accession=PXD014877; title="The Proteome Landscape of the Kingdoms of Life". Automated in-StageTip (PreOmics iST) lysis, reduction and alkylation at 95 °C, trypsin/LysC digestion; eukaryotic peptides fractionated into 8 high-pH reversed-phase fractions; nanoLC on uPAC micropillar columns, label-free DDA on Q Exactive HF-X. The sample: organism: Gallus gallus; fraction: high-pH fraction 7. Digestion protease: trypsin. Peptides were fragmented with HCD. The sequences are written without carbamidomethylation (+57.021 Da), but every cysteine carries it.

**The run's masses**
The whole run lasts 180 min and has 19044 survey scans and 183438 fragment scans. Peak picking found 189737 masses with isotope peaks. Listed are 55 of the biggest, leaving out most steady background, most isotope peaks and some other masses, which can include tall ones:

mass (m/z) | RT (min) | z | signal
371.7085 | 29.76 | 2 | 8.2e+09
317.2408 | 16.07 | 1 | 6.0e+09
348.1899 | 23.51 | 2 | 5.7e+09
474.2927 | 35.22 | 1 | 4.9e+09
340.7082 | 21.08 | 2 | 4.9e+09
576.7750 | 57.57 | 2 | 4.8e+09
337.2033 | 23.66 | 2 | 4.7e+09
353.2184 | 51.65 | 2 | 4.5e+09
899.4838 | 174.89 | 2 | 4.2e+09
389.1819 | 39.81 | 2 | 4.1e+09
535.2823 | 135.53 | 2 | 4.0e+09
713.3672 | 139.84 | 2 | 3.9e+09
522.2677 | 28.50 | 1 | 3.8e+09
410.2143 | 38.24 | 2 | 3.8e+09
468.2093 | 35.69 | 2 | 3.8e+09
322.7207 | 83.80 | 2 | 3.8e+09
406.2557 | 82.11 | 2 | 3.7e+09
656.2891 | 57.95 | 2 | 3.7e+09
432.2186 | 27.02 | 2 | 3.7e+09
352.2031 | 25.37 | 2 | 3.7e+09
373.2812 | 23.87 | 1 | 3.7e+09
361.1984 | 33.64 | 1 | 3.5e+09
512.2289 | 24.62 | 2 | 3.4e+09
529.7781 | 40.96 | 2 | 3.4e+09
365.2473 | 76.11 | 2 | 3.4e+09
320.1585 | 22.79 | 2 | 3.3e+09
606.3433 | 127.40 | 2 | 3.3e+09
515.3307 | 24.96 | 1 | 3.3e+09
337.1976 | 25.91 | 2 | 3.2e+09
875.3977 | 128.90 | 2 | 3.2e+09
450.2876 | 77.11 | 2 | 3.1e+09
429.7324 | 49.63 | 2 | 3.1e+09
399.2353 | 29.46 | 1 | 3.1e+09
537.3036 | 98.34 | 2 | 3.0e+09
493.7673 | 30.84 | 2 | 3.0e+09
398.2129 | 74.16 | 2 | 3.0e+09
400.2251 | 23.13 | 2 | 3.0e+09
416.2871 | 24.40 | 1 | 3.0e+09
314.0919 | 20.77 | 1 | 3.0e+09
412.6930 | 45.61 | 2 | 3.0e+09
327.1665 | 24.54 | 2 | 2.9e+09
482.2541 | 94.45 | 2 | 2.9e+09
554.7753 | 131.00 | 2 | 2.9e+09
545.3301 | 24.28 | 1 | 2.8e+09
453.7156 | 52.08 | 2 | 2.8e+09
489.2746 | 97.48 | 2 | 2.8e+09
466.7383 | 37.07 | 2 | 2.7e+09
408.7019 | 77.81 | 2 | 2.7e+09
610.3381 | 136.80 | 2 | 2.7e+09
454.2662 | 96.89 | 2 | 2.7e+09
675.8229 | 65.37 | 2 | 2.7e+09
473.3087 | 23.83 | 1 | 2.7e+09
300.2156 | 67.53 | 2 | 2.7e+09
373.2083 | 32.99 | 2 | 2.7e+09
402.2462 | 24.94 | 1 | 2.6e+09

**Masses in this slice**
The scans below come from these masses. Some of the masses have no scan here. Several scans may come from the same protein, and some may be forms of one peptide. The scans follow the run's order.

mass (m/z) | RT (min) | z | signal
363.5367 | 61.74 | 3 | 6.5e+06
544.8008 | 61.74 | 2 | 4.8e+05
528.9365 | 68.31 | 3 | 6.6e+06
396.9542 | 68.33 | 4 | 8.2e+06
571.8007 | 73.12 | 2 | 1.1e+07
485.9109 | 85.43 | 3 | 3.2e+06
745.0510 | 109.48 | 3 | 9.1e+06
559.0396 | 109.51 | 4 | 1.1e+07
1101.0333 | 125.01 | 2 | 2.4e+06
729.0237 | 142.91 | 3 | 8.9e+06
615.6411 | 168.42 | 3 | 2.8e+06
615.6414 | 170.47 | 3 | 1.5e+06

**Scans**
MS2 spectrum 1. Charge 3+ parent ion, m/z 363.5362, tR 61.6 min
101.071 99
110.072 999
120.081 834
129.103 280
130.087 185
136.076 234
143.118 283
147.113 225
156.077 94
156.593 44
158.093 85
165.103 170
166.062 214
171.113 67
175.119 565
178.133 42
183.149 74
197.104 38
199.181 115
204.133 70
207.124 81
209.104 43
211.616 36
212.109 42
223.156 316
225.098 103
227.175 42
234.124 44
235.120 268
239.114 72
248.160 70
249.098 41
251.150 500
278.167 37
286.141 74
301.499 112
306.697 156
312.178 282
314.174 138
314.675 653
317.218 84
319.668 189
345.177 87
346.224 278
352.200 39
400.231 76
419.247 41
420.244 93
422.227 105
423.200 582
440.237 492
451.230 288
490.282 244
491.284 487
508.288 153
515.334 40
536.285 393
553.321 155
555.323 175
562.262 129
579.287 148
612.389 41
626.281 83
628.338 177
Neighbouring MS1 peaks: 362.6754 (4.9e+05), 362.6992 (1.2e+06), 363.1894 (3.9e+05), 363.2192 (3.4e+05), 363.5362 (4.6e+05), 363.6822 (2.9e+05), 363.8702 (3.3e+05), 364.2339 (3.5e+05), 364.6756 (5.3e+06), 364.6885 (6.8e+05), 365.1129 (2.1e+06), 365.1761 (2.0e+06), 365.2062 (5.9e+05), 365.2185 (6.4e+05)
Annotation: 175.119 -> y1+ +R | 312.178 -> y2+ +H | 156.593 -> y2++ | 440.237 -> y3+ +Q | 553.321 -> y4+ +L | 251.150 -> b2+ +HI | 423.200 -> b4+ +GD | 536.285 -> b5+ +L | 158.093 -> y1-NH3+ | 422.227 -> y3-H2O+ | 212.109 -> y3-NH3++ | 223.156 -> a2+ | 508.288 -> a5+ | 286.141 -> internal-IGD | 101.071 -> immonium Q | 110.072 -> immonium H
Plausible peptides: {"HIGDLLQHR": "99%"}

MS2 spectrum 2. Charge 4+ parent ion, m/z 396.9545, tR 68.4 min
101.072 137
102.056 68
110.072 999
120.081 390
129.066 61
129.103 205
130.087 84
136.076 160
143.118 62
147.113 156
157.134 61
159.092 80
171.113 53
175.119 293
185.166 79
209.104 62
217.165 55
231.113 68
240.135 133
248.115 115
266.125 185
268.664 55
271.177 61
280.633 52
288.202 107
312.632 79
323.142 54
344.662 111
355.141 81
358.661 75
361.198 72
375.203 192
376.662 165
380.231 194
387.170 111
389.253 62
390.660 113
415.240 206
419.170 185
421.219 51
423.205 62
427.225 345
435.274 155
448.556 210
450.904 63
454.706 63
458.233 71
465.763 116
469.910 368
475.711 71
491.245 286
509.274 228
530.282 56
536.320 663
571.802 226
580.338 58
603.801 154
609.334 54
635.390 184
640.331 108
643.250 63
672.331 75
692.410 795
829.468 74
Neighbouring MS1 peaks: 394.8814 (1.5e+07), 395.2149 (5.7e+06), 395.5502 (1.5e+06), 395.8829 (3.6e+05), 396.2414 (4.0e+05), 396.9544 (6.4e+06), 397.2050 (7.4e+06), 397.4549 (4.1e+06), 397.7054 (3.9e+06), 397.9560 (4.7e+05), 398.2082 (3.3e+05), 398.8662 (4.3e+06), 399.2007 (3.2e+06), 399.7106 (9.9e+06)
Annotation: 175.119 -> y1+ +R | 288.202 -> y2+ +I | 435.274 -> y3+ +F | 536.320 -> y4+ +T | 268.664 -> y4++ | 635.390 -> y5+ +V | 692.410 -> y6+ +G | 829.468 -> y7+ +H | 415.240 -> y7++ | 465.763 -> y8++ +T | 530.282 -> y9++ +E | 603.801 -> y10++ +M(+15.99) | 672.331 -> y11++ +H | 448.556 -> y11+++ | 491.245 -> y13+++ +GA | 171.113 -> b2+ +IG | 475.711 -> b9++ | 271.177 -> y2-NH3+ | 571.802 -> y10-CH4SO++ | 640.331 -> y11-CH4SO++ | 361.198 -> b4-H2O+ | 143.118 -> a2+ | 101.072 -> internal-GA-CO | 129.066 -> internal-GA | 209.104 -> internal-AH | 266.125 -> internal-GAH | 102.056 -> immonium E | 110.072 -> immonium H | 120.081 -> immonium F
Plausible peptides: {"IGAHM(+15.99)ETHGVTFIR": "99%"}

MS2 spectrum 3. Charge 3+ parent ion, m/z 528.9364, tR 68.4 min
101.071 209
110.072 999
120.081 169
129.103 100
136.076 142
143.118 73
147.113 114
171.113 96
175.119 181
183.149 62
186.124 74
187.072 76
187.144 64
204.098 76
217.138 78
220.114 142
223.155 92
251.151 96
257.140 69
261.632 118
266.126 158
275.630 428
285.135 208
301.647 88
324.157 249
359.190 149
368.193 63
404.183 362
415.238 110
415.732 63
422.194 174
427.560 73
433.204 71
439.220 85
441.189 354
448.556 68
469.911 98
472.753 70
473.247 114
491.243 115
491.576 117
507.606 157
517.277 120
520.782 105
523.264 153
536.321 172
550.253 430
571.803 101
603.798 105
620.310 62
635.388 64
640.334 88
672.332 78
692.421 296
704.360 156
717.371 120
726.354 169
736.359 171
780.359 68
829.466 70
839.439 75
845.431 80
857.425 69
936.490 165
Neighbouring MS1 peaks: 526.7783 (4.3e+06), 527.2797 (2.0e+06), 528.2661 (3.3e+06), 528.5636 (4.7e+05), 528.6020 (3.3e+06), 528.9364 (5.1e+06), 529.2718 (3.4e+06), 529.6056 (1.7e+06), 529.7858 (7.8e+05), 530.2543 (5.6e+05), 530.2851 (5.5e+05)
The same neutral mass as scan 2, in a different charge state and at about the same time. The peaks in common include scan 2's y4+, y5+, y7+, y7++, y10++, y11++, y11+++ and y13+++.
Annotation: 175.119 -> y1+ +R | 536.321 -> y4+ +TFI | 635.388 -> y5+ +V | 829.466 -> y7+ +HG | 415.238 -> y7++ | 603.798 -> y10++ +M(+15.99)ET | 672.332 -> y11++ +H | 448.556 -> y11+++ | 736.359 -> y13++ +GA | 491.243 -> y13+++ | 171.113 -> b2+ +IG | 571.803 -> y10-CH4SO++ | 640.334 -> y11-CH4SO++ | 704.360 -> y13-CH4SO++ | 143.118 -> a2+ | 507.606 -> prec-CH4SO+++ | 523.264 -> prec-NH3+++ | 266.126 -> internal-GAH | 110.072 -> immonium H | 120.081 -> immonium F | 491.576 -> y13+++ isotope
Plausible peptides: {"IGAHM(+15.99)ETHGVTFIR": "99%"}

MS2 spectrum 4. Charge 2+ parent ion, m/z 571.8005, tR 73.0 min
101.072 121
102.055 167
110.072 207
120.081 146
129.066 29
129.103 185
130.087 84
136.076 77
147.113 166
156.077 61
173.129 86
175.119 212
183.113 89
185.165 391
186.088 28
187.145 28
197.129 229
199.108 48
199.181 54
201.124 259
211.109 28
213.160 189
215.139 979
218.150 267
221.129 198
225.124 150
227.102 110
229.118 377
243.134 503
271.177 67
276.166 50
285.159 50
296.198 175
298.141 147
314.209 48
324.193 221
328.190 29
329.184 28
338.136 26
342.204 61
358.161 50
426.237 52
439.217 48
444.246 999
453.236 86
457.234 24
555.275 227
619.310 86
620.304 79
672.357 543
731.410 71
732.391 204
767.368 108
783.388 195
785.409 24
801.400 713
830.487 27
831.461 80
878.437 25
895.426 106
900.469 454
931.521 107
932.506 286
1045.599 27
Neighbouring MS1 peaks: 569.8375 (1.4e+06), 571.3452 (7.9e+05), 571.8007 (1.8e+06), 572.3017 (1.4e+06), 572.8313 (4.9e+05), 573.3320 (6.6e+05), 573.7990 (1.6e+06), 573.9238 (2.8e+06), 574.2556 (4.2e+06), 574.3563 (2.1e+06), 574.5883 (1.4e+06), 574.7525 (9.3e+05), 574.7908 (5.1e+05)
Annotation: 147.113 -> y1+ +K | 218.150 -> y2+ +A | 444.246 -> y4+ +PE | 672.357 -> y6+ +VE | 801.400 -> y7+ +E | 900.469 -> y8+ +V | 243.134 -> b2+ +EL | 342.204 -> b3+ +V | 129.103 -> y1-H2O+ | 130.087 -> y1-NH3+ | 201.124 -> y2-NH3+ | 329.184 -> y3-H2O+ | 426.237 -> y4-H2O+ | 555.275 -> y5-H2O+ | 783.388 -> y7-H2O+ | 225.124 -> b2-H2O+ | 324.193 -> b3-H2O+ | 453.236 -> b4-H2O+ | 102.055 -> a1+ | 215.139 -> a2+ | 314.209 -> a3+ | 185.165 -> internal-LV-CO | 199.108 -> internal-EP-CO | 211.109 -> internal-VE-H2O | 213.160 -> internal-LV | 227.102 -> internal-EP | 229.118 -> internal-VE | 298.141 -> internal-PEA | 358.161 -> internal-EVE
Plausible peptides: {"ELVEVEPEAK": "99%"}

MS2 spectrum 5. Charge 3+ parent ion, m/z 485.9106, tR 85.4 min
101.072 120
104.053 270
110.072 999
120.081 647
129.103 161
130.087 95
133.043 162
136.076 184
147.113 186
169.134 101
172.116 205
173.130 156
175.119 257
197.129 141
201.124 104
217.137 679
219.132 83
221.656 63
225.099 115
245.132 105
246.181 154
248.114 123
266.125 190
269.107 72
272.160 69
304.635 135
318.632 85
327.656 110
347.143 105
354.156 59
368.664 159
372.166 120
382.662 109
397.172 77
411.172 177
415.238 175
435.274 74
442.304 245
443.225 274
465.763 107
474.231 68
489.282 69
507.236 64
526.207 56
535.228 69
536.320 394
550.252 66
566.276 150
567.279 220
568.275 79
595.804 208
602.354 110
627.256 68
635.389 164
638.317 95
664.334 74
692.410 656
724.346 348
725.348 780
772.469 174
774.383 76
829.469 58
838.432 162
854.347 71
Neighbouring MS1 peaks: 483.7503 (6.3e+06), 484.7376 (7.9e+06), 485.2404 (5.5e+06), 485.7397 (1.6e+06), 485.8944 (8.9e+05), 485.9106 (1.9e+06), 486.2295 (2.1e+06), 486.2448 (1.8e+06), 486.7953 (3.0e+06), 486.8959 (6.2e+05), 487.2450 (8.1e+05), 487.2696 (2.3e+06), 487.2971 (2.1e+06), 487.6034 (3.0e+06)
Relative to scan 3, this peptide measures about 129.08 Da lighter. Shared peaks include that scan's y1+, y4+, y5+, y7+ and y7++.
Annotation: 175.119 -> y1+ +R | 435.274 -> y3+ +FI | 536.320 -> y4+ +T | 635.389 -> y5+ +V | 692.410 -> y6+ +G | 829.469 -> y7+ +H | 415.238 -> y7++ | 465.763 -> y8++ +T | 595.804 -> y10++ +ME | 664.334 -> y11++ +H | 443.225 -> y11+++ | 266.125 -> b3+ +GAH | 526.207 -> b5+ +ME | 627.256 -> b6+ +T | 382.662 -> b7++ +H | 411.172 -> b8++ +G | 248.114 -> b3-H2O+ | 101.072 -> a2+ | 173.130 -> internal-VT-CO | 201.124 -> internal-VT | 269.107 -> internal-HM | 104.053 -> immonium M | 110.072 -> immonium H | 120.081 -> immonium F
Plausible peptides: {"GAHMETHGVTFIR": "99%"}

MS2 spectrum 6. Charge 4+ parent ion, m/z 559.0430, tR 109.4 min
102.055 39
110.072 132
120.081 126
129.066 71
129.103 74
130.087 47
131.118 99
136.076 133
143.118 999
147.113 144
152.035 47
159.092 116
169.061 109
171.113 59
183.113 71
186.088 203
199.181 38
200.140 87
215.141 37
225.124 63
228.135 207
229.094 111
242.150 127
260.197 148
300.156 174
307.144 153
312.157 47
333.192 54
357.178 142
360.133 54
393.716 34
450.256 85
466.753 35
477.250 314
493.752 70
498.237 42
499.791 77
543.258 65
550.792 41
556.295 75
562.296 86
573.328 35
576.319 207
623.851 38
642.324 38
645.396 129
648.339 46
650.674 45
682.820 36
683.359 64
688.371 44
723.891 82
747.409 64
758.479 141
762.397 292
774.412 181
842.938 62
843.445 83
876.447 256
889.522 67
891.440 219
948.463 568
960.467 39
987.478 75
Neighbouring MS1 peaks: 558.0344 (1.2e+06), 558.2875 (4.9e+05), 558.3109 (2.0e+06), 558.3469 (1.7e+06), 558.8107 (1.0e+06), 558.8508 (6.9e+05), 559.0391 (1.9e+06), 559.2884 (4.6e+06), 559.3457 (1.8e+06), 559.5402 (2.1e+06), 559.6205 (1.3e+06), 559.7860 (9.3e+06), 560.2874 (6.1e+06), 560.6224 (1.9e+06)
Annotation: 393.716 -> y7++ | 450.256 -> y8++ +L | 499.791 -> y9++ +V | 573.328 -> y10++ +F | 623.851 -> y11++ +T | 688.371 -> y12++ +E | 723.891 -> y13++ +A | 774.412 -> y14++ +T | 842.938 -> y15++ +H | 562.296 -> y15+++ | 683.359 -> y18+++ +VTY | 186.088 -> b2+ +GQ | 169.061 -> b2-NH3+ | 102.055 -> immonium E | 110.072 -> immonium H | 120.081 -> immonium F | 136.076 -> immonium Y | 843.445 -> y15++ isotope
Plausible peptides: {"GQVTYHTAETFVLATGERPR": "90%"}

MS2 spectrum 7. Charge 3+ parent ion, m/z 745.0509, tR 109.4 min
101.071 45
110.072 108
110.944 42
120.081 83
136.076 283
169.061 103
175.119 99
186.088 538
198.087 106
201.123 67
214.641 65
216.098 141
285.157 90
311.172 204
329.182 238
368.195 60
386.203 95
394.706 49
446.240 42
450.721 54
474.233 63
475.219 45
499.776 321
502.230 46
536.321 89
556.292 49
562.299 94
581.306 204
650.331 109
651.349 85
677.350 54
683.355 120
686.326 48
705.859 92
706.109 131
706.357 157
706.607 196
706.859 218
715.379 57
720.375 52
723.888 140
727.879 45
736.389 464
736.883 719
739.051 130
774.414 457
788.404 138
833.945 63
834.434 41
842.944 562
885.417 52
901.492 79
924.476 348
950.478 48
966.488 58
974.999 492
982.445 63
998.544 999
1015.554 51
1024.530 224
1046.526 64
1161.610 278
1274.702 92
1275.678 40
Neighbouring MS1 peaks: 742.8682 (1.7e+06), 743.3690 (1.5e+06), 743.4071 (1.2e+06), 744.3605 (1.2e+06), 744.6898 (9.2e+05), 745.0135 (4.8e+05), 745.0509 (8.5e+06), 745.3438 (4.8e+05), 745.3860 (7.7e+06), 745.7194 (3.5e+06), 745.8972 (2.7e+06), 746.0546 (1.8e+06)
Same neutral mass as scan 6, in a different charge state and at about the same time. Shared peaks include that scan's b2+, y13++, y14++, y15++ and y18+++.
Annotation: 175.119 -> y1+ +R | 214.641 -> y3++ +RP | 715.379 -> y6+ +TGE | 723.888 -> y13++ | 774.414 -> y14++ +T | 842.944 -> y15++ +H | 924.476 -> y16++ +Y | 974.999 -> y17++ +T | 650.331 -> y17+++ | 1024.530 -> y18++ +V | 683.355 -> y18+++ | 186.088 -> b2+ +GQ | 285.157 -> b3+ +V | 386.203 -> b4+ +T | 686.326 -> b6+ +YH | 833.945 -> y15-H2O++ | 834.434 -> y15-NH3++ | 966.488 -> y17-NH3++ | 169.061 -> b2-NH3+ | 368.195 -> b4-H2O+ | 739.051 -> prec-H2O+++ | 311.172 -> internal-QVT-H2O | 329.182 -> internal-QVT | 101.071 -> immonium Q | 110.072 -> immonium H | 120.081 -> immonium F | 136.076 -> immonium Y
Plausible peptides: {"GQVTYHTAETFVLATGERPR": "90%"}

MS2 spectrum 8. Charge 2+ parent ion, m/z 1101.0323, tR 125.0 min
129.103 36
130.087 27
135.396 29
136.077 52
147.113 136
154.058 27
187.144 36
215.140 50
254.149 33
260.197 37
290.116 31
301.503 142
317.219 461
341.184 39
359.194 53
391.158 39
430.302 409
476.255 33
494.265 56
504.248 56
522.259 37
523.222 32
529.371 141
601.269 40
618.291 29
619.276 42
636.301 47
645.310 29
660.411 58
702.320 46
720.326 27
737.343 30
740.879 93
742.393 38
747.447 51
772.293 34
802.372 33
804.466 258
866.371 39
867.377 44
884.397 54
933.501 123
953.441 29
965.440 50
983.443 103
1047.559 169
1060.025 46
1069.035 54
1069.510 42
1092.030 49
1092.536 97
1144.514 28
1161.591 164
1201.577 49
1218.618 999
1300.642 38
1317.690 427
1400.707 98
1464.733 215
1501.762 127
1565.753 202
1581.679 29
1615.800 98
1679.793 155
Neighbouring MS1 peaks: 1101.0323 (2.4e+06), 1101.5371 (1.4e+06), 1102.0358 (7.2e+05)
Annotation: 147.113 -> y1+ +K | 260.197 -> y2+ +L | 317.219 -> y3+ +G | 430.302 -> y4+ +L | 529.371 -> y5+ +V | 660.411 -> y6+ +M | 747.447 -> y7+ +S | 804.466 -> y8+ +G | 933.501 -> y9+ +E | 1047.559 -> y10+ +N | 1161.591 -> y11+ +N | 1218.618 -> y12+ +G | 1317.690 -> y13+ +V | 1464.733 -> y14+ +M(+15.99) | 1565.753 -> y15+ +T | 1679.793 -> y16+ +N | 965.440 -> y18++ +SY | 215.140 -> b2+ +LT | 359.194 -> b4+ +GS | 522.259 -> b5+ +Y | 636.301 -> b6+ +N | 737.343 -> b7+ +T | 884.397 -> b8+ +M(+15.99) | 983.443 -> b9+ +V | 129.103 -> y1-H2O+ | 130.087 -> y1-NH3+ | 1201.577 -> y12-NH3+ | 1300.642 -> y13-NH3+ | 1501.762 -> y15-CH4SO+ | 254.149 -> b3-H2O+ | 341.184 -> b4-H2O+ | 504.248 -> b5-H2O+ | 618.291 -> b6-H2O+ | 619.276 -> b6-NH3+ | 720.326 -> b7-NH3+ | 866.371 -> b8-H2O+ | 187.144 -> a2+ | 494.265 -> a5+ | 1069.035 -> prec-CH4SO++ | 1092.030 -> prec-H2O++ | 1092.536 -> prec-NH3++ | 136.077 -> immonium Y
Plausible peptides: {"LTGSYNTM(+15.99)VGNNEGSMVLGLK": "75%", "LTGSYNTM(+15.99)VGNNEGSMVLGIK": "25%"}

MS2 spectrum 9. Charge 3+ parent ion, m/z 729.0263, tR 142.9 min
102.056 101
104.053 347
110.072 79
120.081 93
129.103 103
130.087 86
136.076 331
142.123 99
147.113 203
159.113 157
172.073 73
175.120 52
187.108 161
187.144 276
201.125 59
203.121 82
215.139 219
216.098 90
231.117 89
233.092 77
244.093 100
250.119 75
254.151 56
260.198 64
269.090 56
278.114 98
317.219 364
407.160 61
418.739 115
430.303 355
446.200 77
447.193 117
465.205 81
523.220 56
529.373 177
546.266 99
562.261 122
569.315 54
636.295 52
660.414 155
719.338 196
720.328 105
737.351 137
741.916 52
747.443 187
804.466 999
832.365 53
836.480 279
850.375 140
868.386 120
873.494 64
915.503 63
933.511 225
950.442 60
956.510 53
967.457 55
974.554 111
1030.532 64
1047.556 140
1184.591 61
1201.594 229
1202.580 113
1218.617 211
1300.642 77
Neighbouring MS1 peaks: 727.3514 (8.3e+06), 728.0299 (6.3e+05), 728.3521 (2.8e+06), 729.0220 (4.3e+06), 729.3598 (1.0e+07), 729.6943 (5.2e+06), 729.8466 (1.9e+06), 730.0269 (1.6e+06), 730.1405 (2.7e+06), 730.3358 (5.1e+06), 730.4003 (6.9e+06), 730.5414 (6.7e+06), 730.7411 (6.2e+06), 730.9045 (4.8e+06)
Annotation: 147.113 -> y1+ +K | 260.198 -> y2+ +L | 317.219 -> y3+ +G | 159.113 -> y3++ | 430.303 -> y4+ +L | 529.373 -> y5+ +V | 660.414 -> y6+ +M | 747.443 -> y7+ +S | 804.466 -> y8+ +G | 933.511 -> y9+ +E | 1047.556 -> y10+ +N | 1218.617 -> y12+ +GN | 215.139 -> b2+ +LT | 636.295 -> b6+ | 737.351 -> b7+ +T | 868.386 -> b8+ +M | 967.457 -> b9+ +V | 129.103 -> y1-H2O+ | 130.087 -> y1-NH3+ | 915.503 -> y9-H2O+ | 1030.532 -> y10-NH3+ | 1201.594 -> y12-NH3+ | 254.151 -> b3-H2O+ | 719.338 -> b7-H2O+ | 720.328 -> b7-NH3+ | 850.375 -> b8-H2O+ | 187.144 -> a2+ | 172.073 -> internal-GN | 203.121 -> internal-MV-CO | 216.098 -> internal-NT | 231.117 -> internal-MV | 244.093 -> internal-NE | 250.119 -> internal-YN-CO | 278.114 -> internal-YN | 102.056 -> immonium E | 104.053 -> immonium M | 136.076 -> immonium Y
Plausible peptides: {"LTGSYNTMVGNNEGSMVLGLK": "75%", "LTGSYNTMVGNNEGSMVLGIK": "25%"}

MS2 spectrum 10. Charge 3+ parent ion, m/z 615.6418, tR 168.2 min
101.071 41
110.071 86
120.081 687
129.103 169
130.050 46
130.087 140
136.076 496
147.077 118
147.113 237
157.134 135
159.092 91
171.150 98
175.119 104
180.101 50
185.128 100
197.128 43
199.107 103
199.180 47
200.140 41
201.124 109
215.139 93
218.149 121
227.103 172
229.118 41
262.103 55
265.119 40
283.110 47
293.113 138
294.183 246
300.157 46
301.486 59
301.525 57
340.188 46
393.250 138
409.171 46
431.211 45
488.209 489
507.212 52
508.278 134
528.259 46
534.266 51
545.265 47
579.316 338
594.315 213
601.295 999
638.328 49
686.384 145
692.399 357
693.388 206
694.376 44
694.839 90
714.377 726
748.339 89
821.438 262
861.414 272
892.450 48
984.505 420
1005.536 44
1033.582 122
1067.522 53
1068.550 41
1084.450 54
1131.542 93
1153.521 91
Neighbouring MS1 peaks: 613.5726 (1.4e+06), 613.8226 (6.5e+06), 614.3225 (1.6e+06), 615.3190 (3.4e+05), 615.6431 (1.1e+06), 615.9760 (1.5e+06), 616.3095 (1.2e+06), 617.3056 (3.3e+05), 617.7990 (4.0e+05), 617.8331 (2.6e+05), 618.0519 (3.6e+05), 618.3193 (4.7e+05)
Annotation: 147.113 -> y1+ +K | 294.183 -> y2+ +F | 393.250 -> y3+ +V | 197.128 -> y3++ | 508.278 -> y4+ +D | 579.316 -> y5+ +A | 692.399 -> y6+ +I | 821.438 -> y7+ +E | 984.505 -> y8+ +Y | 1131.542 -> y9+ +M(+15.99) | 488.209 -> b4+ | 601.295 -> b5+ +I | 714.377 -> b6+ +I | 861.414 -> b7+ +M(+15.99) | 431.211 -> b7++ | 1153.521 -> b9+ +YE | 129.103 -> y1-H2O+ | 130.087 -> y1-NH3+ | 686.384 -> a6+ | 157.134 -> internal-IA-CO | 185.128 -> internal-IA | 201.124 -> internal-DI-CO | 229.118 -> internal-DI | 265.119 -> internal-YE-CO | 293.113 -> internal-YE | 300.157 -> internal-IAD | 120.081 -> immonium F | 136.076 -> immonium Y
Plausible peptides: {"TRDDIIM(+15.99)YEIADVFK": "99%"}

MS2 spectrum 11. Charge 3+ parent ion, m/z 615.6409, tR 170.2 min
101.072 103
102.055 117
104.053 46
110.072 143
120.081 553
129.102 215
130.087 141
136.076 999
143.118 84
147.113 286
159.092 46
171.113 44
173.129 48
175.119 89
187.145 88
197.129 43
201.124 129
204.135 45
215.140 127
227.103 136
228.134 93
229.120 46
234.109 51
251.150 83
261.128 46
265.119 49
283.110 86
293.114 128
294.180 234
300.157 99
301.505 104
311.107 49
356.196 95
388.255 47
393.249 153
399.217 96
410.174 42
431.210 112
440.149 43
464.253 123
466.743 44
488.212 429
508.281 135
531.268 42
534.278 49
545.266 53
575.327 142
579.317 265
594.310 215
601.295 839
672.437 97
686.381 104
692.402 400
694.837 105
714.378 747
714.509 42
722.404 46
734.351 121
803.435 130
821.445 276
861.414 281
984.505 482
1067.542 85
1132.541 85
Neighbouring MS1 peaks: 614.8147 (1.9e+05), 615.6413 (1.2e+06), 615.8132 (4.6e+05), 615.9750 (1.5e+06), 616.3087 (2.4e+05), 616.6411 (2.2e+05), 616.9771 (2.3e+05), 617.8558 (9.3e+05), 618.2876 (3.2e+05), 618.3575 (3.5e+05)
Same precursor as scan 10, but 2 min later. The peaks in common include that scan's y2+, y3+, y3++, y4+, y5+, y6+, y7+ and y8+.
Annotation: 147.113 -> y1+ +K | 294.180 -> y2+ +F | 393.249 -> y3+ +V | 197.129 -> y3++ | 508.281 -> y4+ +D | 579.317 -> y5+ +A | 692.402 -> y6+ +I | 821.445 -> y7+ +E | 984.505 -> y8+ +Y | 488.212 -> b4+ | 601.295 -> b5+ +I | 714.378 -> b6+ +I | 861.414 -> b7+ +M(+15.99) | 431.210 -> b7++ | 129.102 -> y1-H2O+ | 130.087 -> y1-NH3+ | 803.435 -> y7-H2O+ | 1067.542 -> y9-CH4SO+ | 686.381 -> a6+ | 594.310 -> prec-CH4SO+++ | 201.124 -> internal-DI-CO | 229.120 -> internal-DI | 261.128 -> internal-IM(+15.99) | 265.119 -> internal-YE-CO | 283.110 -> internal-M(+15.99)Y-CO | 293.114 -> internal-YE | 300.157 -> internal-IAD | 311.107 -> internal-M(+15.99)Y | 440.149 -> internal-M(+15.99)YE | 102.055 -> immonium E | 104.053 -> immonium M | 120.081 -> immonium F | 136.076 -> immonium Y
Plausible peptides: {"TRDDIIM(+15.99)YEIADVFK": "99%"}

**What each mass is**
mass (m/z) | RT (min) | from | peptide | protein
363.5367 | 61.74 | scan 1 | HIGDLLQHR | BRF2
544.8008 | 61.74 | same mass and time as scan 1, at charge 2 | HIGDLLQHR | BRF2
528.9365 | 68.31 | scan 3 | IGAHM(+15.99)ETHGVTFIR | TXNRD3
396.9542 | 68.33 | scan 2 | IGAHM(+15.99)ETHGVTFIR | TXNRD3
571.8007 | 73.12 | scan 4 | ELVEVEPEAK | SAMM50
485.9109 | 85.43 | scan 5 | GAHMETHGVTFIR | TXNRD3
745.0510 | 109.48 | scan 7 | GQVTYHTAETFVLATGERPR | TXNRD3
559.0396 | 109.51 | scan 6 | GQVTYHTAETFVLATGERPR | TXNRD3
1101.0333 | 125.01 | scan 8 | LTGSYNTM(+15.99)VGNNEGSMVLGLK (I or L uncertain) | SAMM50 (or a close relative)
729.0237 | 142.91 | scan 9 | LTGSYNTMVGNNEGSMVLGLK (I or L uncertain) | SAMM50 (or a close relative)
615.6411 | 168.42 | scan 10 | TRDDIIM(+15.99)YEIADVFK | SAMM50
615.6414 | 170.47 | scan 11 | TRDDIIM(+15.99)YEIADVFK | SAMM50

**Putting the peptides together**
- Scans 2, 3, 5, 6 and 7: 3 peptides of thioredoxin-disulfide reductase (NADPH) (TXNRD3, A0A8V0ZNY0). These scans cover residues 312-331 and 401-414 of its 654 residues.
- Scans 4, 8, 9, 10 and 11: 3 peptides of SAMM50 sorting and assembly machinery component (SAMM50, E1C8A2). These scans cover residues 27-36, 58-72 and 128-148 of its 469 residues. 1 of the peptides could also come from a close relative.